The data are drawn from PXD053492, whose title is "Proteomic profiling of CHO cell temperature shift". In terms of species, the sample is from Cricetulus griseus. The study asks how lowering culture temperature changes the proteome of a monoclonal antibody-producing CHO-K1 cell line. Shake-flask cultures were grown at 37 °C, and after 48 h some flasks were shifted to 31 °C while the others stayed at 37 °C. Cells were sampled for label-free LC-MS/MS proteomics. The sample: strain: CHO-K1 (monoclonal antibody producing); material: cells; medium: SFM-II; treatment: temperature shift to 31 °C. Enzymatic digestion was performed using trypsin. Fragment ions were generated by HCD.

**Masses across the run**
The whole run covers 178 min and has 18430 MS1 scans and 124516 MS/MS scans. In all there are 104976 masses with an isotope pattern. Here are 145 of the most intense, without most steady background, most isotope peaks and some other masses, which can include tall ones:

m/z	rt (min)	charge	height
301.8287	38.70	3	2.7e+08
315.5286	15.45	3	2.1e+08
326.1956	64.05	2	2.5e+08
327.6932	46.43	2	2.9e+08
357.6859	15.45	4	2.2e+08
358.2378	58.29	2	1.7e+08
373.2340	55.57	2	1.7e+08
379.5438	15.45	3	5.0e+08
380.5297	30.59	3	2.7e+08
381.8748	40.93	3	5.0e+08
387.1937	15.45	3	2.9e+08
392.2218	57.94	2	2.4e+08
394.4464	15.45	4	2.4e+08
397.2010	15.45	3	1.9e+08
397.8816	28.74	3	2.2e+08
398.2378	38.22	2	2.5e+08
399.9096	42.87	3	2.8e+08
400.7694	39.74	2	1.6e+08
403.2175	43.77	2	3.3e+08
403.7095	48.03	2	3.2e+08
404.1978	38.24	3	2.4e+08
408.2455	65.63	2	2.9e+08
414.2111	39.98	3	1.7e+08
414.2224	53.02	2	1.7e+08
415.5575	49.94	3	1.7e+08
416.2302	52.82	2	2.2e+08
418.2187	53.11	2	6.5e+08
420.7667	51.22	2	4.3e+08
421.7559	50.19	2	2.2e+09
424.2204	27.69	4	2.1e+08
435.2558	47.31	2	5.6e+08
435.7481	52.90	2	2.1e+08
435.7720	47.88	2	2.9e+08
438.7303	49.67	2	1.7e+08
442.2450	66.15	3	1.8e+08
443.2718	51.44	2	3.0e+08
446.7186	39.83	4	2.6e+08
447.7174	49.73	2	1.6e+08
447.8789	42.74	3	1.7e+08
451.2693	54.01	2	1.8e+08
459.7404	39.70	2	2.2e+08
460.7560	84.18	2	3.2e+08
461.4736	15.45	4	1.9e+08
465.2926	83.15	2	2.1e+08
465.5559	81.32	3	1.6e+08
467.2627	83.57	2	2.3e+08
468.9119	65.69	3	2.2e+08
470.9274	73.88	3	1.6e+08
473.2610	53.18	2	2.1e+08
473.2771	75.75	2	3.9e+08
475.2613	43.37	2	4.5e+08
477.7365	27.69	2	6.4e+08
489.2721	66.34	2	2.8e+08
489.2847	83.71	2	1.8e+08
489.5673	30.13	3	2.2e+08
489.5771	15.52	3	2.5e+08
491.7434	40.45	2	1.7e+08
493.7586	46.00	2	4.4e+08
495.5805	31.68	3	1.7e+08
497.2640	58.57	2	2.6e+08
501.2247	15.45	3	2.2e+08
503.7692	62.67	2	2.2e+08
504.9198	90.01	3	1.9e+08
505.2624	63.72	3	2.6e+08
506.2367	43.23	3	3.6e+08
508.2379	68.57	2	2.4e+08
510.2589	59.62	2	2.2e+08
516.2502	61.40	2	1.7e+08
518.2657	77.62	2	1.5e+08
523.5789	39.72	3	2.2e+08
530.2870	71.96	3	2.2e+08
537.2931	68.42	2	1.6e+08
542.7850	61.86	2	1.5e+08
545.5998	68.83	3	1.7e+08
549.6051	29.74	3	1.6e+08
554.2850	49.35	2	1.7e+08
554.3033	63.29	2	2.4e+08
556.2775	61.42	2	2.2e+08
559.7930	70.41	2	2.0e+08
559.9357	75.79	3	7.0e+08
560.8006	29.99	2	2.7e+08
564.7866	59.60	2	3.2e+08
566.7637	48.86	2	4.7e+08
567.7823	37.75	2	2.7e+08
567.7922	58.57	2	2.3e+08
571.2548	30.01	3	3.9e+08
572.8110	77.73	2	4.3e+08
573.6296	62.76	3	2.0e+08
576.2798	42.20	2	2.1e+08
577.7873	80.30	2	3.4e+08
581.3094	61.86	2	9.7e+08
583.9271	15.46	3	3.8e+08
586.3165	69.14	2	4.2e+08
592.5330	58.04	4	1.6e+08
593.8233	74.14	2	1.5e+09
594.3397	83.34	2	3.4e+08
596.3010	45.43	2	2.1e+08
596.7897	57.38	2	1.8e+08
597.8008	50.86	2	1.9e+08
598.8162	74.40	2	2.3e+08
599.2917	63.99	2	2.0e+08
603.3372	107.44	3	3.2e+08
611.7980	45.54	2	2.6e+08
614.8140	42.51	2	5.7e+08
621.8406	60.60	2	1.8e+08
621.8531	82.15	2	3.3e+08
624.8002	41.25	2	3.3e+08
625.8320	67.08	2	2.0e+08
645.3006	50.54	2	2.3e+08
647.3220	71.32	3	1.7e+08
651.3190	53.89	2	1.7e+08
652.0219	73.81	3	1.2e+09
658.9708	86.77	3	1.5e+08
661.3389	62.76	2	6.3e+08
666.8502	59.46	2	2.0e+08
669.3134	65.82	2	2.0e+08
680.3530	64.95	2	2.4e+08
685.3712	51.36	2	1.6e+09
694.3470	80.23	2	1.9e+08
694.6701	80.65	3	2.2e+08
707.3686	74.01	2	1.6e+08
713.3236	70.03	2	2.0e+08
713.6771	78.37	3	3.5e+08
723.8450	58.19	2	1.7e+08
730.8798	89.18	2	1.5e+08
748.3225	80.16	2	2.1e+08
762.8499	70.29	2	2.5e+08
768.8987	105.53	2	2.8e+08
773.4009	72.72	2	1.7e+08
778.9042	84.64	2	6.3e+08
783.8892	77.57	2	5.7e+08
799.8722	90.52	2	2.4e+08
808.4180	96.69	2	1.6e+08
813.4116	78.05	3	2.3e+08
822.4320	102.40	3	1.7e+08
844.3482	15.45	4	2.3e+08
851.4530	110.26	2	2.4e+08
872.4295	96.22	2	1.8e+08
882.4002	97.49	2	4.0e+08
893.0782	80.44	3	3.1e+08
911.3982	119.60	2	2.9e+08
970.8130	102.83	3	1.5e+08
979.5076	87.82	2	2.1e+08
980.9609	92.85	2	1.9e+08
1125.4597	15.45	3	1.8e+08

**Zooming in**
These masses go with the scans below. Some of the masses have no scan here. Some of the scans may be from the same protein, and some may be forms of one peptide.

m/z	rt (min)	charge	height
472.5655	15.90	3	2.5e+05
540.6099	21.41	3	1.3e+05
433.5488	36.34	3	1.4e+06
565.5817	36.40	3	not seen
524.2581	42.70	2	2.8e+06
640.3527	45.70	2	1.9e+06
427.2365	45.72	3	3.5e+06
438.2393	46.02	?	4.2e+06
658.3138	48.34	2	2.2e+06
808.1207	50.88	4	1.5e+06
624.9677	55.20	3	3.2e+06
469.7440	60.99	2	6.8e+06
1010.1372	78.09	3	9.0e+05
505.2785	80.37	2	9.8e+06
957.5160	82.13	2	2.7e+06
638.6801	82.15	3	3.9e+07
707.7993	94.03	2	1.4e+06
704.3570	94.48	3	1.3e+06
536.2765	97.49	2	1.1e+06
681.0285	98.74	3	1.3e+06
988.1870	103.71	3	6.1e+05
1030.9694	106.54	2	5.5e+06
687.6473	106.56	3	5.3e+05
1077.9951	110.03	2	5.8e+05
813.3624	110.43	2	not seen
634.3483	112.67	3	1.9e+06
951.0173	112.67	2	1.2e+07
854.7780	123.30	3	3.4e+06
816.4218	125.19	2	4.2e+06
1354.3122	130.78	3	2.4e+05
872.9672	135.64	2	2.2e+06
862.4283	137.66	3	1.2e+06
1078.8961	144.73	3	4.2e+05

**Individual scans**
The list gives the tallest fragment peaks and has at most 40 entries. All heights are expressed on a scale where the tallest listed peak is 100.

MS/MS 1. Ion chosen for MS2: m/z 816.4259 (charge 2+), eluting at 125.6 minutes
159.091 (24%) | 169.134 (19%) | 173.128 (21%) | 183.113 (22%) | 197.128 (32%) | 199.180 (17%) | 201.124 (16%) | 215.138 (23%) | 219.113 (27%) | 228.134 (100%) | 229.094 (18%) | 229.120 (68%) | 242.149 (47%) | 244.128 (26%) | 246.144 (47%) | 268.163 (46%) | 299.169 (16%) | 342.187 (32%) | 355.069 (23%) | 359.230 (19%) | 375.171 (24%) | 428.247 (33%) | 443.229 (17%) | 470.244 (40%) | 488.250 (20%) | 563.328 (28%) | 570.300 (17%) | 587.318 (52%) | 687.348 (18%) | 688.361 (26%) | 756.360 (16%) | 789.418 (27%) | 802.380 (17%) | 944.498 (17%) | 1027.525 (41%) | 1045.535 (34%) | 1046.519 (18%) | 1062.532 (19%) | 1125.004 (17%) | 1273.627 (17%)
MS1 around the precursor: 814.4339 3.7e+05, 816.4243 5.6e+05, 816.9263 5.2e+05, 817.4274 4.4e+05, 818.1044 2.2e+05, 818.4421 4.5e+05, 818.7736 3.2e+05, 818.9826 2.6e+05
Likeliest peptide: SVGMIAGGTGITPMLQV, probability 0.90
Peak assignments:
internal IT-H2O	197.128
internal IT	215.138
y2-H2O+	228.134
y2-NH3+	229.120
internal LQ	242.149
b3+	244.128
y2+	246.144
internal IAGG	299.169
internal PML	342.187
y3+	359.230
b4+	375.171
internal ITPM	443.229
b5-H2O+	470.244
b5+	488.250
y5-NH3+	570.300
y5+	587.318
y6+	688.361
b9-H2O+	756.360
b11+	944.498
b12-H2O+	1027.525
b12+	1045.535
b14+	1273.627

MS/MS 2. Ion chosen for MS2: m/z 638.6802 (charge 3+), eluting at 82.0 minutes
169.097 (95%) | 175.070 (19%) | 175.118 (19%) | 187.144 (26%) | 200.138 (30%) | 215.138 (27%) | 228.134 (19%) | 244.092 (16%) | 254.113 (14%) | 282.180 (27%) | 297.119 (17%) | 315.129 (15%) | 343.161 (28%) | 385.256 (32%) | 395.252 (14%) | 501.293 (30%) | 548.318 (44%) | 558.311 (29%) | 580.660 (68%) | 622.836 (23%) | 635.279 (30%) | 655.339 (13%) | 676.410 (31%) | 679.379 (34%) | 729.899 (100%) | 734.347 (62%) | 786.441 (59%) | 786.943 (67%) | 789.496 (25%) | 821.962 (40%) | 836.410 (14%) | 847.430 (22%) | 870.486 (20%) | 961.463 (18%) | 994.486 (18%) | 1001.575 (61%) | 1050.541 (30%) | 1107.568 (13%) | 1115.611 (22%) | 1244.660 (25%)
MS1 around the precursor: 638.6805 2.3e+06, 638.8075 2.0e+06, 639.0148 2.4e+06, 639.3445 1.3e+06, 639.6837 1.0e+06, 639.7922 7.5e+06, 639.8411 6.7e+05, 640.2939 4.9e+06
Likeliest peptide: SSPAITLENPDIKYPLR, probability 0.99
Peak assignments:
internal PA	169.097
b2+	175.070
y1+	175.118
internal IT-CO	187.144
internal IT	215.138
b3-H2O+	254.113
internal PAI	282.180
b4+	343.161
y3+	385.256
y6++	395.252
y8++	501.293
y4+	548.318
y9++	558.311
y15+++	580.660
y10++	622.836
y5+	676.410
y11++	679.379
y12++	729.899
y13++	786.441
y13++ iso1	786.943
y6+	789.496
y14++	821.962
y15++	870.486
y8+	1001.575
y9+	1115.611
y10+	1244.660
Another precursor seems to contribute: ENALVQMADGSQAQLAMSHLNGHK, charge 4, m/z 638.31; its peaks: b2+ 244.092, b3+ 315.129, b6+ 655.339, y9+ 994.486, y10+ 1107.568

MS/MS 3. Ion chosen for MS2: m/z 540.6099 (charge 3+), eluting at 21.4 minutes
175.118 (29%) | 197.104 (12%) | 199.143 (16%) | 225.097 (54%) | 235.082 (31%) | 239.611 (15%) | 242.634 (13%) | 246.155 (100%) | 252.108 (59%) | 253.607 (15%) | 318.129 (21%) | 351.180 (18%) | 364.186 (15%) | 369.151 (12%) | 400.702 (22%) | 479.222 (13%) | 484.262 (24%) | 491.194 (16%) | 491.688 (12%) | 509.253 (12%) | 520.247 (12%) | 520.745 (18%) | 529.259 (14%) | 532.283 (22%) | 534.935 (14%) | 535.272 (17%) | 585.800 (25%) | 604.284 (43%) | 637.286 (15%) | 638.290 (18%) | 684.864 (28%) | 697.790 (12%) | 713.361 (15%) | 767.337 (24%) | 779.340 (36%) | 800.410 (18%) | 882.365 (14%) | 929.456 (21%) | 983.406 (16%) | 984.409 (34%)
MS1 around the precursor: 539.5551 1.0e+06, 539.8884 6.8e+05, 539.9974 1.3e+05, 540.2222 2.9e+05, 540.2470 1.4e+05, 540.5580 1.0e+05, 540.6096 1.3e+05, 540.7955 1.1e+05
Likeliest peptide: NHVVLQESTQHATR, probability 0.99
Peak assignments:
y1+	175.118
b2-NH3+	235.082
y4++	242.634
b2+	252.108
internal EST	318.129
b3+	351.180
y7++	400.702
y4+	484.262
y9-H2O++	520.247
y9-NH3++	520.745
y9++	529.259
p-NH3+++	534.935
p-NH3+++ iso1	535.272
y10++	585.800
y12++	684.864
y6+	713.361
y7+	800.410
y8+	929.456

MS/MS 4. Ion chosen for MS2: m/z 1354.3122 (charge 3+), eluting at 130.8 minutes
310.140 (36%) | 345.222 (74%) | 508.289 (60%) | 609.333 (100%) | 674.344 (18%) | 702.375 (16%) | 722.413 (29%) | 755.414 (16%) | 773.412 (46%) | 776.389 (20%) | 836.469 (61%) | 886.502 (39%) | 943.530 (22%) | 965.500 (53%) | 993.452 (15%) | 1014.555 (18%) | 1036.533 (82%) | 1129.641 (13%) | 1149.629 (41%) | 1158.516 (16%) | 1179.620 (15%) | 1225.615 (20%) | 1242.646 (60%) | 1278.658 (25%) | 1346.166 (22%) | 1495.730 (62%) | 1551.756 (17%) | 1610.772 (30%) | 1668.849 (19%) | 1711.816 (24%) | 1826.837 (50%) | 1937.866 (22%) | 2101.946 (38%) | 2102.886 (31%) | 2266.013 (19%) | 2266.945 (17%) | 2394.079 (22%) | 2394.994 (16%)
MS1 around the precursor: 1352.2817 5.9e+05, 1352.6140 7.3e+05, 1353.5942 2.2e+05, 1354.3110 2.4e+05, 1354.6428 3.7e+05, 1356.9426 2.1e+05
Likeliest peptide: APIQTYVLGANNPETVQYFQDTDGC[Carbamidomethyl]ELAENITYLGR, probability 0.99
Peak assignments:
y3+	345.222
y4+	508.289
y5+	609.333
b6+	674.344
y6+	722.413
b7-H2O+	755.414
b7+	773.412
y7+	836.469
b8+	886.502
b9+	943.530
y8+	965.500
b10+	1014.555
y9+	1036.533
y10+	1149.629
b12-NH3+	1225.615
b12+	1242.646
y11+	1278.658
y13+	1495.730
b15-H2O+	1551.756
y14+	1610.772
b16+	1668.849
y15+	1711.816
y16+	1826.837
y17-NH3+	1937.866
y18+	2101.946

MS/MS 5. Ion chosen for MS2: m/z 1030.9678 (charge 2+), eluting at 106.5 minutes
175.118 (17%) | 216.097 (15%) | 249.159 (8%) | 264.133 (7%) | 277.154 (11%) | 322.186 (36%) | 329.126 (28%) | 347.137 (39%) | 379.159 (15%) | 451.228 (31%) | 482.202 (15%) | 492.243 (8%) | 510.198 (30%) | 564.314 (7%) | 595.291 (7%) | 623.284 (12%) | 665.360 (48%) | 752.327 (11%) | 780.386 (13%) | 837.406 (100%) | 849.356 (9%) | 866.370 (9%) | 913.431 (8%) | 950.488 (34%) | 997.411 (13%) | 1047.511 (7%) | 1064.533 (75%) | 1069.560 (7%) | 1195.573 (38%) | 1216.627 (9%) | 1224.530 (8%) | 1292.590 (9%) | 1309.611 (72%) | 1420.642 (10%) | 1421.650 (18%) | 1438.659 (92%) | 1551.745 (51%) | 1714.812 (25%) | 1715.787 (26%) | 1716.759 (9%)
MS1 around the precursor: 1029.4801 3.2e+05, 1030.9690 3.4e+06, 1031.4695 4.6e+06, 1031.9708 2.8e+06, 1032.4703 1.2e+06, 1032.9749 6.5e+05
Likeliest peptide: MSQYLENMNIGDTIEFR, probability 0.99
Peak assignments:
y1+	175.118
internal SQ	216.097
internal YL-CO	249.159
internal YL	277.154
y2+	322.186
b3-H2O+	329.126
b3+	347.137
internal SQY	379.159
y3+	451.228
a4+	482.202
internal SQYL	492.243
b4+	510.198
y4+	564.314
a5+	595.291
b5+	623.284
y5+	665.360
b6+	752.327
y6+	780.386
y7+	837.406
b7+	866.370
y8+	950.488
b8+	997.411
y9-NH3+	1047.511
y9+	1064.533
y10+	1195.573
b10+	1224.530
y11-NH3+	1292.590
y11+	1309.611
y12-H2O+	1420.642
y12+	1438.659
y13+	1551.745
y14+	1714.812

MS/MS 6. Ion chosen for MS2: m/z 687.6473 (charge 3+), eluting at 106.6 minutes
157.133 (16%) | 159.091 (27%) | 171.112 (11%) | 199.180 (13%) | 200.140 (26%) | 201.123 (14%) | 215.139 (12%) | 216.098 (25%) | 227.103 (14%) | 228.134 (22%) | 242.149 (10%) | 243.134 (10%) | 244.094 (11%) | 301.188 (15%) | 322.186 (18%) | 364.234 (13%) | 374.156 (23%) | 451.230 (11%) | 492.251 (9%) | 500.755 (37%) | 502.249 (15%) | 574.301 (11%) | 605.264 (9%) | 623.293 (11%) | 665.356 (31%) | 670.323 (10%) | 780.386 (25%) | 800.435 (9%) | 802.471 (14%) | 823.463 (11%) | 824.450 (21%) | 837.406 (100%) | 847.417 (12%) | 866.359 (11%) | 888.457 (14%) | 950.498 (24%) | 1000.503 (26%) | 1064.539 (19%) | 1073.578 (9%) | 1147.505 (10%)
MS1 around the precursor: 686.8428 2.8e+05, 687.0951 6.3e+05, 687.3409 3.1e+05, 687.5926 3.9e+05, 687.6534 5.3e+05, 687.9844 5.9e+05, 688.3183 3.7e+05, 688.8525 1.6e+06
The same neutral mass as scan 5, in a different charge state and at about the same time. Recurring here: scan 5's b7+, y2+, y3+, y5+, y6+, y7+, y8+ and y9+.
Likeliest peptide: MSQYLENMNIGDTIEFR, probability 0.99
Peak assignments:
y2+	322.186
y3+	451.230
b5-H2O+	605.264
b5+	623.293
y5+	665.356
y6+	780.386
y7+	837.406
b7+	866.359
y8+	950.498
y9+	1064.539

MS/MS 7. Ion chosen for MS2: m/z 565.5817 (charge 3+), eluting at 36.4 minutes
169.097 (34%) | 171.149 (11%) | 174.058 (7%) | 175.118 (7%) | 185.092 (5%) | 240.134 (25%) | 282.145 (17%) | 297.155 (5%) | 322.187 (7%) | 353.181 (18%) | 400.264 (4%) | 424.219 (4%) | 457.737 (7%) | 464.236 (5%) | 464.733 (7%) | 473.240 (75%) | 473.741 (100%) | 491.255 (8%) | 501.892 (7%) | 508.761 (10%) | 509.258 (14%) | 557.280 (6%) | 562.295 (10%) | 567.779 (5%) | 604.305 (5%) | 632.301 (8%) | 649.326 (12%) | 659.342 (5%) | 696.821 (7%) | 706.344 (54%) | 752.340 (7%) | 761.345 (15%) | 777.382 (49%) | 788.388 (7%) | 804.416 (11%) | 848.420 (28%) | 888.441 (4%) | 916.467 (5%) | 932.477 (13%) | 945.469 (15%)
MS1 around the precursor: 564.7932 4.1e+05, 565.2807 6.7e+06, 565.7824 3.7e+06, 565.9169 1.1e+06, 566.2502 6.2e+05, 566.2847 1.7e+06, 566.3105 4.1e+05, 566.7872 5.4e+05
Likeliest peptide: [Acetyl]-MEEESMKEGSDKPR, probability 0.90
Peak assignments:
b1+	174.058
y1+	175.118
y3+	400.264
y10++	567.779
y11++	632.301
y6+	659.342
y12++	696.821
y13-H2O++	752.340
y13++	761.345
y7+	788.388
y8+	916.467

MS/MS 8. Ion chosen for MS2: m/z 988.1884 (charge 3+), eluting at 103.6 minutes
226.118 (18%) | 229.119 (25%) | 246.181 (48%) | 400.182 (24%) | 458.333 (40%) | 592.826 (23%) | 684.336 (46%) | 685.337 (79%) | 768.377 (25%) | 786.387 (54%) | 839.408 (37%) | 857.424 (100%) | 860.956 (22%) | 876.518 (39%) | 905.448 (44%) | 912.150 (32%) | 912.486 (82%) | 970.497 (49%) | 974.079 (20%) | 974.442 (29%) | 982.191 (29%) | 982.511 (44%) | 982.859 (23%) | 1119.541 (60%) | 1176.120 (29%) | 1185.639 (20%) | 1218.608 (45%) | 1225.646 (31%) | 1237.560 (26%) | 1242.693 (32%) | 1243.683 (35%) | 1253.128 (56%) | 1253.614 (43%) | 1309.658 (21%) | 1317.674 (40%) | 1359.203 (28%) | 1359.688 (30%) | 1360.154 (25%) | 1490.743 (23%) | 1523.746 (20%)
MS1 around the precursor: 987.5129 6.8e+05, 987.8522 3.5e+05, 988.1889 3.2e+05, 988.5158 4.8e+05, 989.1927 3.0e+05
Likeliest peptide: unidentified

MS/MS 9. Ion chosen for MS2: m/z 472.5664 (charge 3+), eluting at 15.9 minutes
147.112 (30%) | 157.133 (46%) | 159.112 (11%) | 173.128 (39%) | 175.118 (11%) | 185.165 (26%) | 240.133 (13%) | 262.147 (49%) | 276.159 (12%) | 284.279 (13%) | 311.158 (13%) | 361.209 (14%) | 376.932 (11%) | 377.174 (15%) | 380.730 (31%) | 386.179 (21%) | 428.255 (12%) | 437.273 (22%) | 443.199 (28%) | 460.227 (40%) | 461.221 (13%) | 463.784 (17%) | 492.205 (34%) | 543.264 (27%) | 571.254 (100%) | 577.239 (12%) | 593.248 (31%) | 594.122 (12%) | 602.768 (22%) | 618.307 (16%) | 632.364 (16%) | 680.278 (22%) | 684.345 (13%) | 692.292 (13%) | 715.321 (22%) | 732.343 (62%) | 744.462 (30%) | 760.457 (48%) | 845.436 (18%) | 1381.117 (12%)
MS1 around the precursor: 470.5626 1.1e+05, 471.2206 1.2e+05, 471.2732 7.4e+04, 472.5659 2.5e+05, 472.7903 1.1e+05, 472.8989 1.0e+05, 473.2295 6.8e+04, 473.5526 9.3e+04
Likeliest peptide: RGGDGQINEQVDK, probability 0.99
Peak assignments:
y1+	147.112
y3+	361.209
b4+	386.179
b5+	443.199
a6+	543.264
b6+	571.254
y5+	618.307
b7+	684.345
y6-NH3+	715.321
y6+	732.343
y7+	845.436

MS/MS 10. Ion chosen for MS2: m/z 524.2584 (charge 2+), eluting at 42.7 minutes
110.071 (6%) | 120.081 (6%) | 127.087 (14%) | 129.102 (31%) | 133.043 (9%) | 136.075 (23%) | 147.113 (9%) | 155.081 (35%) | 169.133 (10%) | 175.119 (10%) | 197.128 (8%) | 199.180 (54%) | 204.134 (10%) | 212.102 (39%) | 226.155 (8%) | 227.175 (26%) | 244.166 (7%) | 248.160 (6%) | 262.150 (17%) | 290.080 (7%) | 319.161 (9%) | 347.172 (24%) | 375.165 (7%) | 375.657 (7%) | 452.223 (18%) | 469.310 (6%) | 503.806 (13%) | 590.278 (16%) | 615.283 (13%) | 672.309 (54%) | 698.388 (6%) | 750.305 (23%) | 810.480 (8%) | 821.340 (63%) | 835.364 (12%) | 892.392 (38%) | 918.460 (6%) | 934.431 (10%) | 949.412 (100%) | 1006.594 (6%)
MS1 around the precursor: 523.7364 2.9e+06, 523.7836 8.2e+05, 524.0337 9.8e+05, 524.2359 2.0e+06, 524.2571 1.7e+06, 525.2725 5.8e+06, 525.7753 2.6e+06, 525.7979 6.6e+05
Likeliest peptide: LLAC[Carbamidomethyl]GDVDGK, probability 0.99
Peak assignments:
y1-H2O+	129.102
C(cam) immonium	133.043
y1+	147.113
a2+	199.180
y2+	204.134
b2+	227.175
y3+	319.161
y7++	375.657
y6+	590.278
y7+	750.305
y8+	821.340
y9+	934.431

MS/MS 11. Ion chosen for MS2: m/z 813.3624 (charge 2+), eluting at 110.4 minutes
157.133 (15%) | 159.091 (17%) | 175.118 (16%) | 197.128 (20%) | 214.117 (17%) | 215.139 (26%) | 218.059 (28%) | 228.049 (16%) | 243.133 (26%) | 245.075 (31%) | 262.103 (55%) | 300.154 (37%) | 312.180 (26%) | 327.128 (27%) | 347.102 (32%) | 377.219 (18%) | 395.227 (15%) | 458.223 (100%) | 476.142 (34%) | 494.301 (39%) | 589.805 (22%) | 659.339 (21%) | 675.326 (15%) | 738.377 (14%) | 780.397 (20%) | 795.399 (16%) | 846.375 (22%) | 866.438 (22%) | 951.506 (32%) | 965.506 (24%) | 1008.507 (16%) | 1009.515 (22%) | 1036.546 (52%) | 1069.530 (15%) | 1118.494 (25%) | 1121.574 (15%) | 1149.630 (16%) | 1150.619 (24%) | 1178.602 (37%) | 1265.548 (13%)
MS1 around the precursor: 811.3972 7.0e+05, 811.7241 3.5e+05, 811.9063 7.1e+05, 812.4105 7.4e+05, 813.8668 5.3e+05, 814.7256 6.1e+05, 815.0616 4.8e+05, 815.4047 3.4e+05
Likeliest peptide: APDVWNYSQGFVNE, probability 0.80
Peak assignments:
W immonium	159.091
y2-NH3+	245.075
y2+	262.103
b7+	846.375
b10+	1118.494
b11+	1265.548

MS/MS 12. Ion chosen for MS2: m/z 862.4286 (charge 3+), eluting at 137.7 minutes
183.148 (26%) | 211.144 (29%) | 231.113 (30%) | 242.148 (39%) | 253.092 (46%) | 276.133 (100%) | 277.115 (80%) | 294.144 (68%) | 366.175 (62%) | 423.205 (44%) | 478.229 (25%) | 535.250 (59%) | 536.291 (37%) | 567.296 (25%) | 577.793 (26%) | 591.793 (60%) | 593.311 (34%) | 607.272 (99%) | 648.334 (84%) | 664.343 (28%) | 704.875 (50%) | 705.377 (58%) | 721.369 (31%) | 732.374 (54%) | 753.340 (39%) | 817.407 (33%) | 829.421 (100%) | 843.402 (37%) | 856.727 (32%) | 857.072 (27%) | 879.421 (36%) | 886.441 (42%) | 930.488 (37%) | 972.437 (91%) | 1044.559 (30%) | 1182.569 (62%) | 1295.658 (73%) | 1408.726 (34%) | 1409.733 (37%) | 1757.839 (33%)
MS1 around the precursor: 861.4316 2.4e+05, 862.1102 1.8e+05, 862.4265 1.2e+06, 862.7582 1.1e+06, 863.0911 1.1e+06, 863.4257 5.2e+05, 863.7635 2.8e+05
Likeliest peptide: DHLPPPGEEPLILMC[Carbamidomethyl]GPPPMIQF, probability 0.90
Peak assignments:
internal LP-CO	183.148
internal LP	211.144
internal IQ	242.148
b2+	253.092
y2-H2O+	276.133
y2-NH3+	277.115
y2+	294.144
b3+	366.175
internal PPPM	423.205
internal PPPGE	478.229
b10++	535.250
internal PPPMI	536.291
internal PPMIQ	567.296
b11++	591.793
internal PPPGEE	607.272
b12++	648.334
internal PPPMIQ	664.343
b13++	704.875
b13++ iso1	705.377
y6+	732.374
y7+	829.421
b8+	843.402
y8+	886.441
b9+	972.437
b11+	1182.569
b12+	1295.658
b13+	1408.726
b13+ iso1	1409.733

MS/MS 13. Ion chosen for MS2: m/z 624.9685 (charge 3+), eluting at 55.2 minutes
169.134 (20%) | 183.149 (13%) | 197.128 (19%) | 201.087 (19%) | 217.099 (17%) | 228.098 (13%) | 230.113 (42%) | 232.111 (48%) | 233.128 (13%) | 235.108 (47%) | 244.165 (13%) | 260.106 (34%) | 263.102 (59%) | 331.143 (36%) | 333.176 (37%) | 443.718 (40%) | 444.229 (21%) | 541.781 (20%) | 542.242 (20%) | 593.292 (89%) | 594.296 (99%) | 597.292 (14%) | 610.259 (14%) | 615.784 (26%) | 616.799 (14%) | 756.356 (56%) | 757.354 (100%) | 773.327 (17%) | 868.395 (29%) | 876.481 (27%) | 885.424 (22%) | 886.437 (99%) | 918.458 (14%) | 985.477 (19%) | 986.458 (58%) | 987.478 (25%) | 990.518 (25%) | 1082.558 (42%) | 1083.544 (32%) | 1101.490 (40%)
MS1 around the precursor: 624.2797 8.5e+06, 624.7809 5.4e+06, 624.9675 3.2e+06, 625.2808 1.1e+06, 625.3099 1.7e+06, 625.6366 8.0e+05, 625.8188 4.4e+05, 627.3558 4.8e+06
Likeliest peptide: SGTESLSEPVPSHSFSPK, probability 0.60
Peak assignments:
b3-H2O+	228.098
y2+	244.165
y8++	443.718
y10++	541.781
y11-H2O++	597.292
b8-H2O+	773.327
y8+	886.437
b10+	987.478
y10+	1082.558

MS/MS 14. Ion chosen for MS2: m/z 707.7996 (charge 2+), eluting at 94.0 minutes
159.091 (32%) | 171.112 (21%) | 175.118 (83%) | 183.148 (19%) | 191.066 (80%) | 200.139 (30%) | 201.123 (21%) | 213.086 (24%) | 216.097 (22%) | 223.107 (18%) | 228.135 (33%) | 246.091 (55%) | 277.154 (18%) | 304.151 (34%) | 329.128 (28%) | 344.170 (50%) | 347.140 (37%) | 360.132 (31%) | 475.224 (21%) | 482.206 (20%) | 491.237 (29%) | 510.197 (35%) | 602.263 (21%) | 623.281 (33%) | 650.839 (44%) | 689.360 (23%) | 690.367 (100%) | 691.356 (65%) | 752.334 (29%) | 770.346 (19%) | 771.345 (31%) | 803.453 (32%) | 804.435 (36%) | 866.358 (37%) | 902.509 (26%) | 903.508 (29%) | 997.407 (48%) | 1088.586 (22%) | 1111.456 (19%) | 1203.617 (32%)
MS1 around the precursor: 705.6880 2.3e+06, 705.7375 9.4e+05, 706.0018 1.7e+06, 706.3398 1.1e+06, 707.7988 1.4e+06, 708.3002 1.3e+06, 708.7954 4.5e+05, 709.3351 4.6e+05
Against scan 6, this peptide measures about 646.34 Da lighter. The peaks in common include that scan's b5+ and b7+. Moved by the same mass: that scan's y7+ to 191.066 (y2+ here).
Likeliest peptide: MSQYLENMNIGD, probability 0.99
Peak assignments:
y2+	191.066
y3+	304.151
b3-H2O+	329.128
b3+	347.140
internal NMN	360.132
a4+	482.206
b4+	510.197
b5+	623.281
b6+	752.334
b7+	866.358
b8+	997.407
b9+	1111.456

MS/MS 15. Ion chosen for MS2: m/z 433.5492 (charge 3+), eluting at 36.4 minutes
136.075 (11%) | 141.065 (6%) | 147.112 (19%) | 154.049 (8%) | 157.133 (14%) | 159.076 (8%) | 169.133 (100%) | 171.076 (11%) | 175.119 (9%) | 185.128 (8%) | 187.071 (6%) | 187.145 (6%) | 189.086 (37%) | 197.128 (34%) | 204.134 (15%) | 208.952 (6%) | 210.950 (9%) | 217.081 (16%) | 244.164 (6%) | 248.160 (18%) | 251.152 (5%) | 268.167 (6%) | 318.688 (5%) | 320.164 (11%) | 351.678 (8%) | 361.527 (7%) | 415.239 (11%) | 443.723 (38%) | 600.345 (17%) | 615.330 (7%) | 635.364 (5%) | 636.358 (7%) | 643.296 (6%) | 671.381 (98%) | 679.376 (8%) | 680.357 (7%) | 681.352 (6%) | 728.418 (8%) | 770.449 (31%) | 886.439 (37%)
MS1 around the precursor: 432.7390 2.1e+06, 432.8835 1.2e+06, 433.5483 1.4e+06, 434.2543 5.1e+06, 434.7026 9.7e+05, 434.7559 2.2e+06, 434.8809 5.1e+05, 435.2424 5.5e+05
Likeliest peptide: SEPVPSHSFSPK, probability 0.75
Peak assignments:
y1+	147.112
a2+	189.086
b2+	217.081
y2+	244.164
y6++	351.678
y10+++	361.527
y8++	443.723
y8+	886.439

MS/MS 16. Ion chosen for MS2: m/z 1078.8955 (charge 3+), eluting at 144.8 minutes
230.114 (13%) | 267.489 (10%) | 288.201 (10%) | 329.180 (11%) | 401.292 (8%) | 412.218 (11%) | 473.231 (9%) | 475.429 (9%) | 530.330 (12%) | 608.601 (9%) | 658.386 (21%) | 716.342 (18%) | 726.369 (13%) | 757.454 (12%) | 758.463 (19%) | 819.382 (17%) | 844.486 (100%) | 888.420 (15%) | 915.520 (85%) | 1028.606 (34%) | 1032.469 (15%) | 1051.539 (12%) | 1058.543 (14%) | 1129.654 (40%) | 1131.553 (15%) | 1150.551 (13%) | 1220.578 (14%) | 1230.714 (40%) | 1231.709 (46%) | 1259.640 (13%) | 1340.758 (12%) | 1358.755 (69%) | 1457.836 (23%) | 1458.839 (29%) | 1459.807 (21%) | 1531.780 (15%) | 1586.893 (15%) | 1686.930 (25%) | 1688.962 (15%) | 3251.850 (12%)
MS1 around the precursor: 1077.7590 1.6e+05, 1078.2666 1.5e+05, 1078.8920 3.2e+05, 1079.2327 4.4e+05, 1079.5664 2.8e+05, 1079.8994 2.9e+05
Likeliest peptide: MASSLSELSGSVAQTVTQVQTTLASVQELLR, probability 0.99
Peak assignments:
internal QT	230.114
y2+	288.201
internal QTV	329.180
y3+	401.292
y4+	530.330
y5+	658.386
y6+	757.454
b8+	819.382
y7+	844.486
b9-H2O+	888.420
y8+	915.520
y9+	1028.606
b11-H2O+	1032.469
y10+	1129.654
b13+	1220.578
y11+	1230.714
y11+ iso1	1231.709
y12-H2O+	1340.758
y12+	1358.755
y13+	1457.836
y13+ iso1	1458.839
y15+	1686.930

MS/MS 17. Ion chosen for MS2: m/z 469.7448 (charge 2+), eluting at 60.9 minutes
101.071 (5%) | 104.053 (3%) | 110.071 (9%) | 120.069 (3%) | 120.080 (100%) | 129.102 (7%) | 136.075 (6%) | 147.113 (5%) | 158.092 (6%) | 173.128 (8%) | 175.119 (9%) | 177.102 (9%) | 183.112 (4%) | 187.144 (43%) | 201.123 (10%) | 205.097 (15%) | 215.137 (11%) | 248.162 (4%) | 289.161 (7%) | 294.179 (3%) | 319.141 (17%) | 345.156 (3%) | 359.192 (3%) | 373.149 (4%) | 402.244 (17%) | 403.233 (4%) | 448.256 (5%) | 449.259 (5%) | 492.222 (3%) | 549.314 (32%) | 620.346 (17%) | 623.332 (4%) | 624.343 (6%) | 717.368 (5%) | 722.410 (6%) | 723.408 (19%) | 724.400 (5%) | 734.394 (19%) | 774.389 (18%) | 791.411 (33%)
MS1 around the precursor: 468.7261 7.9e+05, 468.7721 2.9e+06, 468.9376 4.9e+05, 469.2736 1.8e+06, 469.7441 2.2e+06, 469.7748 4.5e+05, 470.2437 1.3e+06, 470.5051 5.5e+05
Likeliest peptide: FGNAFLNR, probability 0.99
Peak assignments:
F immonium	120.080
y1-NH3+	158.092
y1+	175.119
a2+	177.102
b2+	205.097
y2+	289.161
b3+	319.141
y6-NH3++	359.192
b4-NH3+	373.149
y3+	402.244
y4+	549.314
y5+	620.346
y6-NH3+	717.368
y6+	734.394
y7-NH3+	774.389
y7+	791.411

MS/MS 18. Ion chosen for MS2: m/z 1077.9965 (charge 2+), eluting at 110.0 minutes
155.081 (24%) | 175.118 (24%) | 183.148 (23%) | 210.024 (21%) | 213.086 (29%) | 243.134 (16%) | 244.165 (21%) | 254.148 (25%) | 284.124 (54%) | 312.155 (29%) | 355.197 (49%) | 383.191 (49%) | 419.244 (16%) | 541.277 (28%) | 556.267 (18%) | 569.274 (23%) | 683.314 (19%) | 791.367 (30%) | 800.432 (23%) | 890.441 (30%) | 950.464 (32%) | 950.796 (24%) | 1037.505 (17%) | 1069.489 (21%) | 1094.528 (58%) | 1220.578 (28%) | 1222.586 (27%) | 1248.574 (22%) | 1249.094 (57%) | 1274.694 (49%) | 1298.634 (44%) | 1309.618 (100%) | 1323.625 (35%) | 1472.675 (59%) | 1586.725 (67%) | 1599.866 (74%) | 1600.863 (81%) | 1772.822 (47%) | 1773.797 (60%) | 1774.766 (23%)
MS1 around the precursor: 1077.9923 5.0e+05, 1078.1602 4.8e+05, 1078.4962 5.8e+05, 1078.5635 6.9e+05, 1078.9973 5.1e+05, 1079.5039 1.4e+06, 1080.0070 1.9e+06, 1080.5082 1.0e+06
Likeliest peptide: APDVWNYSQGFVNEEMIR, probability 0.99
Peak assignments:
y1+	175.118
internal PD	213.086
b3+	284.124
internal PDV	312.155
a4+	355.197
b4+	383.191
y3+	419.244
a5+	541.277
b5+	569.274
b6+	683.314
y6+	791.367
y7+	890.441
y8+	1037.505
p-NH3++	1069.489
y9+	1094.528
y10+	1222.586
y11+	1309.618
y12+	1472.675
y13+	1586.725
y14+	1772.822

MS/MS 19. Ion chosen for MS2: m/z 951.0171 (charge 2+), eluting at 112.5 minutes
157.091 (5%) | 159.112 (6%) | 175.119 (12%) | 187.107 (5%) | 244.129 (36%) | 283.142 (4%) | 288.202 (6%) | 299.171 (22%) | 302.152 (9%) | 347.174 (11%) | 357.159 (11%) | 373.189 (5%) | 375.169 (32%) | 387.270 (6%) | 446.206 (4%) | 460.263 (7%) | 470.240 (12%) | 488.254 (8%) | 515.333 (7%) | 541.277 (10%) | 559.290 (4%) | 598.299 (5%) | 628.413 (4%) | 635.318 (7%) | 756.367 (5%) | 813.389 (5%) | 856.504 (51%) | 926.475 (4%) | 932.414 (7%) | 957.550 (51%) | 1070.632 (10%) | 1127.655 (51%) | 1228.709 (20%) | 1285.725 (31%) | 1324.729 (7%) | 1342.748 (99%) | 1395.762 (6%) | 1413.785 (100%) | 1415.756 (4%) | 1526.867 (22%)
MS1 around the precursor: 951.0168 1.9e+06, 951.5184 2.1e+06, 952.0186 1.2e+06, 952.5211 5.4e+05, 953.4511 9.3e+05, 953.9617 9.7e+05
Relative to scan 1, the neutral mass is about 269.18 Da heavier. Shared peaks include that scan's b3+, b4+ and b5+. Shifted by that mass: scan 1's y2+ to 515.333 (y4+ here), y3+ to 628.413 (y5+ here), y5+ to 856.504 (y7+ here), y6+ to 957.550 (y8+ here).
Likeliest peptide: SVGMIAGGTGITPMLQVIR, probability 0.99
Peak assignments:
a2+	159.112
y1+	175.119
b2+	187.107
b3+	244.129
y2+	288.202
internal IAGG	299.171
internal GMI	302.152
a4+	347.174
b4-H2O+	357.159
internal MLQ	373.189
b4+	375.169
y3+	387.270
b5-H2O+	470.240
b5+	488.254
y4+	515.333
b6-H2O+	541.277
b6+	559.290
b7-H2O+	598.299
y5+	628.413
b9-H2O+	756.367
b10-H2O+	813.389
y7+	856.504
b11-H2O+	926.475
y8+	957.550
y9+	1070.632
y10+	1127.655
y11+	1228.709
y12+	1285.725
y13-H2O+	1324.729
y13+	1342.748
y14-H2O+	1395.762
y14+	1413.785
y15+	1526.867

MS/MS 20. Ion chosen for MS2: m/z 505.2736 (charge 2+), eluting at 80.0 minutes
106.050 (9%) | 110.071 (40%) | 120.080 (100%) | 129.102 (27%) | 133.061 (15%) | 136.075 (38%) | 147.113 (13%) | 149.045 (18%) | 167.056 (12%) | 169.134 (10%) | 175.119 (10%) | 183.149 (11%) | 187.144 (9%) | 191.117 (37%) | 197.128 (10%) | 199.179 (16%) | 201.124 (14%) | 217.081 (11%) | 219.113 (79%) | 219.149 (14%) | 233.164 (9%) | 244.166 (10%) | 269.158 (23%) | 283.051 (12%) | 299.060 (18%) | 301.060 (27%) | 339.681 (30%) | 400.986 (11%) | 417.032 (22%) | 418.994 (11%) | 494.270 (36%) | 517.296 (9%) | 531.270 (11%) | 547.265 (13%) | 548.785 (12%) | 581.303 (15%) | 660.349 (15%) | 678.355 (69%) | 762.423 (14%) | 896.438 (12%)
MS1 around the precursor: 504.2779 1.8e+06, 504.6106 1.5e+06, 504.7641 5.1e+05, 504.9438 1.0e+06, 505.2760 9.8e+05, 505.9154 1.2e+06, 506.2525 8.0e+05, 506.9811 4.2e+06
Likeliest peptide: FALPSPQHI, probability 0.99
Peak assignments:
H immonium	110.071
F immonium	120.080
a2+	191.117
b2+	219.113
y2+	269.158
y6++	339.681
y4+	494.270
y5+	581.303
y6-H2O+	660.349
y6+	678.355

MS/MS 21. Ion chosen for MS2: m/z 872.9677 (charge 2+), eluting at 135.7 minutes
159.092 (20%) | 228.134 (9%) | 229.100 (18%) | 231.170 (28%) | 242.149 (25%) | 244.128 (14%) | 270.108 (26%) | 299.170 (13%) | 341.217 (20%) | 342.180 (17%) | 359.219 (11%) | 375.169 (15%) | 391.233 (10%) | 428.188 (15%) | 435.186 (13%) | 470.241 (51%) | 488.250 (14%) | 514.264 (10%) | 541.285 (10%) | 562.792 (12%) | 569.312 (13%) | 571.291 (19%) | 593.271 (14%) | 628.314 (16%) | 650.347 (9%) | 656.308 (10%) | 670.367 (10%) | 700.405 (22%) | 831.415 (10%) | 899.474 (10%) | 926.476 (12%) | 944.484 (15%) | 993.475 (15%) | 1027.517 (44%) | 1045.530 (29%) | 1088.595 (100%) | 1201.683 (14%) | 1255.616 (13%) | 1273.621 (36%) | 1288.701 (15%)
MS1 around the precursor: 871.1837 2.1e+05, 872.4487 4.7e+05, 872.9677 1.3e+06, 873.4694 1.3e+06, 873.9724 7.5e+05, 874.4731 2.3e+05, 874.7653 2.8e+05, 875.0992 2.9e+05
Against scan 1, the neutral mass is about 113.08 Da heavier. The peaks in common include that scan's b3+, b4+, b5+, b11+, b12+ and b14+. Shifted by that mass: that scan's y5+ to 700.405 (y6+ here).
Likeliest peptide: SVGMIAGGTGITPMLQVI, probability 0.90
Peak assignments:
internal QV	228.134
internal PM	229.100
y2+	231.170
internal LQ	242.149
b3+	244.128
internal IAGG	299.170
y3-H2O+	341.217
b4+	375.169
b5-H2O+	470.241
b5+	488.250
b6-H2O+	541.285
internal PMLQV	569.312
y6+	700.405
b11-H2O+	926.476
b11+	944.484
b12-H2O+	1027.517
b12+	1045.530
b14-H2O+	1255.616
b14+	1273.621

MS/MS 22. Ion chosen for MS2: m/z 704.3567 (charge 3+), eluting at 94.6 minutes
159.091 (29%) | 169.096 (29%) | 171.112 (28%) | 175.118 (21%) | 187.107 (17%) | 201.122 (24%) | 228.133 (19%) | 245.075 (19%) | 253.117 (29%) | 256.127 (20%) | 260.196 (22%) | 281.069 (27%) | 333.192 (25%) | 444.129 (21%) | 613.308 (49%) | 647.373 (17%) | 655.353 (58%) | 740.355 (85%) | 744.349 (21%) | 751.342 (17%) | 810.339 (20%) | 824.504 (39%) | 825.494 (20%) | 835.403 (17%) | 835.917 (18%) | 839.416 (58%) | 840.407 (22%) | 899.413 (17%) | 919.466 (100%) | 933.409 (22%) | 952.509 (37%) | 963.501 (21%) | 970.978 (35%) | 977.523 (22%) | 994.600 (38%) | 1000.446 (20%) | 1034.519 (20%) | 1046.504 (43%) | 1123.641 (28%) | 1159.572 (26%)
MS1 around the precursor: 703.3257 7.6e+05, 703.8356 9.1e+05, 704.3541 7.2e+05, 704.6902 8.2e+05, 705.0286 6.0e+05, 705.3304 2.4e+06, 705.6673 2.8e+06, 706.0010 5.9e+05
Likeliest peptide: ADFENKPMILLVGQYSTGK, probability 0.90
Peak assignments:
y2-NH3+	187.107
y12++	655.353
y7+	740.355
y8+	839.416
b8+	933.409
y9+	952.509
b9+	1046.504
b10+	1159.572

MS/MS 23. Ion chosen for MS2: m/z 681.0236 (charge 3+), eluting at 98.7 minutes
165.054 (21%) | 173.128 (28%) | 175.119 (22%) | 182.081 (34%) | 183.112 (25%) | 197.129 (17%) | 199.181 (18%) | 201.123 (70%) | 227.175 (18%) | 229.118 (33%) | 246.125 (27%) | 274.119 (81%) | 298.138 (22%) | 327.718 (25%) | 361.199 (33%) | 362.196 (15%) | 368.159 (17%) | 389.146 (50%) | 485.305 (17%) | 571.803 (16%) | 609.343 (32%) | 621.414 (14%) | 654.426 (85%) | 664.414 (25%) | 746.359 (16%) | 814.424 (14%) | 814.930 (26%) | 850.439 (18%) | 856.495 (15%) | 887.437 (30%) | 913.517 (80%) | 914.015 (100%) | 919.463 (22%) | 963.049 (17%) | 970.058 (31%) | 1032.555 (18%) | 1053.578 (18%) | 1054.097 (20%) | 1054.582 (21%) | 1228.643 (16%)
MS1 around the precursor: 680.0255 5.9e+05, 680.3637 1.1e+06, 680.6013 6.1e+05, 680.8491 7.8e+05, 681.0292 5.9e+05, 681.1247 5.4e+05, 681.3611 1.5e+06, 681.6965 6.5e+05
Likeliest peptide: EVLASEAILN[Deamidated]IPDKADWR, probability 0.75
Peak assignments:
y1+	175.119
a2+	201.123
b2+	229.118
y2+	361.199
y14++	814.930
y15++	850.439
y7+	887.437
y10+	1228.643

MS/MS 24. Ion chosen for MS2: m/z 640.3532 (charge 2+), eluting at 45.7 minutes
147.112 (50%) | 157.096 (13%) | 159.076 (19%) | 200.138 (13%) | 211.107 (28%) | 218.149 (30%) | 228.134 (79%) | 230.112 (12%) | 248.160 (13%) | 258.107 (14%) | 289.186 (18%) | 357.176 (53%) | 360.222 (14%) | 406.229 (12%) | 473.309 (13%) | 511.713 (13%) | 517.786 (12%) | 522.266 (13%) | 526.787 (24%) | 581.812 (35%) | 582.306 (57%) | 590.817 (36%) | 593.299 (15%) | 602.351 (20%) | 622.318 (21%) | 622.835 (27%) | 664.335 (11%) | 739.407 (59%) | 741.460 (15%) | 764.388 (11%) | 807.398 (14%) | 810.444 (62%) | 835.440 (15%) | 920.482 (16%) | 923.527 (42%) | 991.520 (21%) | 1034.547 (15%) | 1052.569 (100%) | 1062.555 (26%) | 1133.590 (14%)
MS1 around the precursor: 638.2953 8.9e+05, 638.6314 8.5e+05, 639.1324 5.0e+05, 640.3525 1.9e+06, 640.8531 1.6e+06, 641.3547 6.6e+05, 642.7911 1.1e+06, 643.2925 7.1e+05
Likeliest peptide: VQELAHELAAAK, probability 0.99
Peak assignments:
y1+	147.112
a2+	200.138
b2-NH3+	211.107
y2+	218.149
b2+	228.134
internal QE-CO	230.112
internal QE	258.107
y3+	289.186
b3+	357.176
y4+	360.222
y5+	473.309
y10-H2O++	517.786
y10++	526.787
y11-H2O++	581.812
y11-NH3++	582.306
y11++	590.817
y6+	602.351
y7+	739.407
b7+	807.398
y8+	810.444
b8+	920.482
y9+	923.527
b9+	991.520
y10+	1052.569
b10+	1062.555
b11+	1133.590

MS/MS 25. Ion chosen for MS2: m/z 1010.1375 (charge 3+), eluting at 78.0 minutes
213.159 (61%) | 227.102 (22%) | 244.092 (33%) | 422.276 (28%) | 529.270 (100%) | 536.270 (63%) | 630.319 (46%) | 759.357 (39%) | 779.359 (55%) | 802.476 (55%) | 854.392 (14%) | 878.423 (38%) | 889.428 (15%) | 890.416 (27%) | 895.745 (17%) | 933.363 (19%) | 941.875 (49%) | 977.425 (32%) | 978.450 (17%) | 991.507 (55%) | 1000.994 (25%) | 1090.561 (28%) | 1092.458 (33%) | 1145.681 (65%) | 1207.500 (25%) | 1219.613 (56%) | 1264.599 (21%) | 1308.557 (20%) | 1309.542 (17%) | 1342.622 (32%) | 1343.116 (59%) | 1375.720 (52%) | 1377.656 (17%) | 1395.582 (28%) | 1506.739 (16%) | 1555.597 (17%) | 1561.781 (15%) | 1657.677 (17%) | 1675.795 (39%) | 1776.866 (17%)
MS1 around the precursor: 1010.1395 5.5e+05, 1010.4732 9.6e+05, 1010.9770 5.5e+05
Likeliest peptide: VLMPPVKPSPVPETC[Carbamidomethyl]STDDSMETPAGER as its M+1 isotope, probability 0.90
Peak assignments:
b2+	213.159
internal PE	227.102
internal PPVK	422.276
y5+	529.270
y6+	630.319
y7+	759.357
y8+	890.416
y17-NH3++	933.363
y17++	941.875
y9+	977.425
y10+	1092.458
b11+	1145.681
y11+	1207.500
y12+	1308.557
y25++	1342.622
y25++ iso1	1343.116
y13+	1395.582
y14+	1555.597

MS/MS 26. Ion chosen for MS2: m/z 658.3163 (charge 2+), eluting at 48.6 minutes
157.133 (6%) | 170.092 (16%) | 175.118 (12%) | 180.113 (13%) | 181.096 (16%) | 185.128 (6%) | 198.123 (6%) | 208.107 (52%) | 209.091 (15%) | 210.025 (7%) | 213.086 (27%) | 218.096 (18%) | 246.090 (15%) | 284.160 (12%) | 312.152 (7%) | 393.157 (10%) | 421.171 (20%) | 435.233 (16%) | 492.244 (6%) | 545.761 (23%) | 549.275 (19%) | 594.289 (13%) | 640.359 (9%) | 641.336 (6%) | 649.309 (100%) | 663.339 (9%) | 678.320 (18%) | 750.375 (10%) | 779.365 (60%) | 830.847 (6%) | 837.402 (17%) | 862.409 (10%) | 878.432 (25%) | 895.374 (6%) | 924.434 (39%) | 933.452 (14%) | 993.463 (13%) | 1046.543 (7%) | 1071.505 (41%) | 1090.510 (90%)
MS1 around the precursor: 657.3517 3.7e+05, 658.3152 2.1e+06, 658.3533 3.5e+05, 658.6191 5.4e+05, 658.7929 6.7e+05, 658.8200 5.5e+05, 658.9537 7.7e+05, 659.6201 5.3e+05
Likeliest peptide: QPPDVTENPYR, probability 0.99
Peak assignments:
y1+	175.118
a2+	198.123
b2-H2O+	208.107
b2-NH3+	209.091
internal PD	213.086
internal PDV	312.152
b4-NH3+	421.171
y3+	435.233
y9++	545.761
y4+	549.275
y10++	594.289
p-H2O++	649.309
y5+	678.320
y6+	779.365
y7+	878.432
y8+	993.463
y9+	1090.510
Another precursor seems to contribute: NMFSSSGTSVSGR, charge 2, m/z 658.79; its peaks: b2+ 246.090, b3+ 393.157, y7+ 663.339, y8+ 750.375, y9+ 837.402, y10+ 924.434, y11+ 1071.505

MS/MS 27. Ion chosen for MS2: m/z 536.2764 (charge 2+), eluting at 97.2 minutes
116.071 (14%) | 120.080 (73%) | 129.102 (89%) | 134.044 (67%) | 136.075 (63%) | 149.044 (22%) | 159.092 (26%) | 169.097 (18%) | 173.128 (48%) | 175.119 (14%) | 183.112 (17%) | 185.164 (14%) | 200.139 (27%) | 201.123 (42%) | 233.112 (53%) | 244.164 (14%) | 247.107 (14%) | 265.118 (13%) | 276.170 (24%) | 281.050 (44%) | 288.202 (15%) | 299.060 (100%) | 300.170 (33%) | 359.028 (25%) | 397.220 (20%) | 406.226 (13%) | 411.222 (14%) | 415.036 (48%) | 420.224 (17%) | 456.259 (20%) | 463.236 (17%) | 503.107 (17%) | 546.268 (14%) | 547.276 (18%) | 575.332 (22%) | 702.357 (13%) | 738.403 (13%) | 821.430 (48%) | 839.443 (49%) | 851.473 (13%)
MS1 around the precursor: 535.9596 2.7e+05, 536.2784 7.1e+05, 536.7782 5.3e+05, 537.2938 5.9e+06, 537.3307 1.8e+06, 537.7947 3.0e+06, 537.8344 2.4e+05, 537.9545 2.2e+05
Likeliest peptide: FKLWYTVD, probability 0.98
Peak assignments:
F immonium	120.080
y1+	134.044
Y immonium	136.075
W immonium	159.092
y2+	233.112
b2+	276.170
b6-H2O++	411.222
b6++	420.224
b4+	575.332
b5+	738.403
b6-H2O+	821.430
b6+	839.443

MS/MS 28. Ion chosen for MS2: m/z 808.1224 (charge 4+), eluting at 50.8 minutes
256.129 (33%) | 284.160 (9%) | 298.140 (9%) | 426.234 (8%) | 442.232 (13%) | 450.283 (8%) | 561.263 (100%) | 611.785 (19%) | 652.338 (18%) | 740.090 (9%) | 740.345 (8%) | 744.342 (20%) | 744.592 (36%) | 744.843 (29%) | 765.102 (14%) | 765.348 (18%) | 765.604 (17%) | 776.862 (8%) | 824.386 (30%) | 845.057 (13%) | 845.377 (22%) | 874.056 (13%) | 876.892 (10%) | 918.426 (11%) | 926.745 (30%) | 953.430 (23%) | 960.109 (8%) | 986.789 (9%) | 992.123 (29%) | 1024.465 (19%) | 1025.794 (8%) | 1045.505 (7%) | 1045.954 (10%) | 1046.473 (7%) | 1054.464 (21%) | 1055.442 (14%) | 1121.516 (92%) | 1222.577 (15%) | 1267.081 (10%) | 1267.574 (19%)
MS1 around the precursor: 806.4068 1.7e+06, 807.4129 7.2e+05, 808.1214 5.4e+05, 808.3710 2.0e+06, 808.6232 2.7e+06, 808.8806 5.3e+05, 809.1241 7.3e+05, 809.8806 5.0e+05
Likeliest peptide: GPTPVSASPEAKPESQEDAETPAEGDSDFKR, probability 0.90
Peak assignments:
b3+	256.129
internal PVS	284.160
internal PEA	298.140
internal PEAK	426.234
y3+	450.283
y10++	561.263
y11++	611.785
y5+	652.338
y28++++	744.342
y28++++ iso1	744.592
y28++++ iso2	744.843
y7+	824.386
y24+++	874.056
y26+++	926.745
y8+	953.430
y28+++	992.123
y9+	1024.465
y29+++	1025.794
b21-NH3++	1046.473
y19++	1054.464
y10+	1121.516
y11+	1222.577

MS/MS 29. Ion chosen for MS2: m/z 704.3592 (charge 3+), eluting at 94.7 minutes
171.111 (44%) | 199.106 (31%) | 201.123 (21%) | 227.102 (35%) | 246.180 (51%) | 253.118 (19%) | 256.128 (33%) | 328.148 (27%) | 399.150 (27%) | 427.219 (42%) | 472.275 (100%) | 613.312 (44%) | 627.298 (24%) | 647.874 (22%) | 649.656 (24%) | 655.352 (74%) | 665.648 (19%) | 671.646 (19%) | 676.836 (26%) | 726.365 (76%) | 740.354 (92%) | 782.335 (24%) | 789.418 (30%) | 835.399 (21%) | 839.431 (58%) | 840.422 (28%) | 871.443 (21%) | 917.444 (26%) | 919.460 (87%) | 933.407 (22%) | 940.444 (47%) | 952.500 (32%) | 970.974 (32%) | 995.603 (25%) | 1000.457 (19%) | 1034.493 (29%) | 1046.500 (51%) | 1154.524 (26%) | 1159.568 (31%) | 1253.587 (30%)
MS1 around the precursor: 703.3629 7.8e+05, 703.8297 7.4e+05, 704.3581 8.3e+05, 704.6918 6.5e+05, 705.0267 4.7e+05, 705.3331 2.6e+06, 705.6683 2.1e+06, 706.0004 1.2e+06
Same precursor as scan 22 and at about the same time. The peaks in common include scan 22's b8+, b9+, b10+, y7+, y8+, y9+ and y12++.
Likeliest peptide: ADFENKPMILLVGQYSTGK, probability 0.90
Peak assignments:
y12++	655.352
y7+	740.354
y8+	839.431
b8+	933.407
y9+	952.500
b9+	1046.500
b10+	1159.568

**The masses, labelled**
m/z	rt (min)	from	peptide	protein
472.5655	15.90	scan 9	RGGDGQINEQVDK	Pex14
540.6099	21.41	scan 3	NHVVLQESTQHATR	Cwf19l1
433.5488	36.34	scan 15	SEPVPSHSFSPK (uncertain)	Cwf19l1, if the peptide is right
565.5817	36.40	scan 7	[Acetyl]-MEEESMKEGSDKPR	Plekho2
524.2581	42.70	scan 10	LLAC[Carbamidomethyl]GDVDGK	Cwf19l1
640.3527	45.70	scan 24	VQELAHELAAAK	Pex14
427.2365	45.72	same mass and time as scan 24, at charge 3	VQELAHELAAAK	Pex14
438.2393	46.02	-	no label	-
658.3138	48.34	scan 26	QPPDVTENPYR	Cwf19l1
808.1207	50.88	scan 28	GPTPVSASPEAKPESQEDAETPAEGDSDFKR	Plekho2
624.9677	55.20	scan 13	SGTESLSEPVPSHSFSPK (uncertain)	Cwf19l1, if the peptide is right
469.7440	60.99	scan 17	FGNAFLNR	Ehd4
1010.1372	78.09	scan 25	VLMPPVKPSPVPETC[Carbamidomethyl]STDDSMETPAGER as its M+1 isotope	Plekho2
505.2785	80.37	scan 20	FALPSPQHI	NADH-cytochrome b5 reductase (A0A061IGK9)
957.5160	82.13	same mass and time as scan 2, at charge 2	SSPAITLENPDIKYPLR	NADH-cytochrome b5 reductase (A0A061IGK9)
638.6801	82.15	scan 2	SSPAITLENPDIKYPLR	NADH-cytochrome b5 reductase (A0A061IGK9)
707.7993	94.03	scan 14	MSQYLENMNIGD	NADH-cytochrome b5 reductase (A0A061IGK9)
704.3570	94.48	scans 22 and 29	ADFENKPMILLVGQYSTGK	Ehd4
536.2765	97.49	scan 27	FKLWYTVD	NADH-cytochrome b5 reductase (A0A061IGK9)
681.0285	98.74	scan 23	EVLASEAILN[Deamidated]IPDKADWR (uncertain)	Cwf19l1, if the peptide is right
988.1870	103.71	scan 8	no label	-
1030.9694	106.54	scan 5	MSQYLENMNIGDTIEFR	NADH-cytochrome b5 reductase (A0A061IGK9)
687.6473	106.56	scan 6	MSQYLENMNIGDTIEFR	NADH-cytochrome b5 reductase (A0A061IGK9)
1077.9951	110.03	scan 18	APDVWNYSQGFVNEEMIR	NADH-cytochrome b5 reductase (A0A061IGK9)
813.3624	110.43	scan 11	APDVWNYSQGFVNE (uncertain)	NADH-cytochrome b5 reductase (A0A061IGK9), if the peptide is right
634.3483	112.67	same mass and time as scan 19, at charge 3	SVGMIAGGTGITPMLQVIR	NADH-cytochrome b5 reductase (A0A061IGK9)
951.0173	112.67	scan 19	SVGMIAGGTGITPMLQVIR	NADH-cytochrome b5 reductase (A0A061IGK9)
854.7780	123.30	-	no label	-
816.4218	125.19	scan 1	SVGMIAGGTGITPMLQV	NADH-cytochrome b5 reductase (A0A061IGK9)
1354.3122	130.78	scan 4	APIQTYVLGANNPETVQYFQDTDGC[Carbamidomethyl]ELAENITYLGR	Cwf19l1
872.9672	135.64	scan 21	SVGMIAGGTGITPMLQVI	NADH-cytochrome b5 reductase (A0A061IGK9)
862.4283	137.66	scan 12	DHLPPPGEEPLILMC[Carbamidomethyl]GPPPMIQF	NADH-cytochrome b5 reductase (A0A061IGK9)
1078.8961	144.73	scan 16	MASSLSELSGSVAQTVTQVQTTLASVQELLR	Pex14

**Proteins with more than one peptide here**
- Scans 1, 2, 5, 6, 12, 14, 18, 19, 20, 21 and 27: 10 peptides of NADH-cytochrome b5 reductase (H671_2g7251, A0A061IGK9). These scans cover residues 64-80, 96-104, 161-177, 208-226, 267-274 and 276-316 of its 335 residues. Scan 11 may belong here too.
- Scans 3, 4, 10 and 26: 4 peptides of CWF19-like protein 1 (Cwf19l1, A0A061IHC6). These scans cover residues 8-17, 63-98, 209-222 and 257-267 of its 537 residues. Scans 13, 15 and 23 may belong here too.
- Scans 7, 25 and 28: 3 peptides of Pleckstrin homology domain containing, family O member 2 (Plekho2, A0A3L7HVZ0). These scans cover residues 1-14 and 202-260 of its 499 residues.
- Scans 9, 16 and 24: 3 peptides of Peroxisomal membrane protein PEX14 (Pex14, A0A8C2N3Q5). These scans cover residues 150-180, 186-197 and 354-366 of its 380 residues.
- Scans 17, 22 and 29: 2 peptides of EH domain-containing protein 4 isoform X2 (Ehd4, A0A8C2N5J5). These scans cover residues 56-74 and 131-138 of its 541 residues.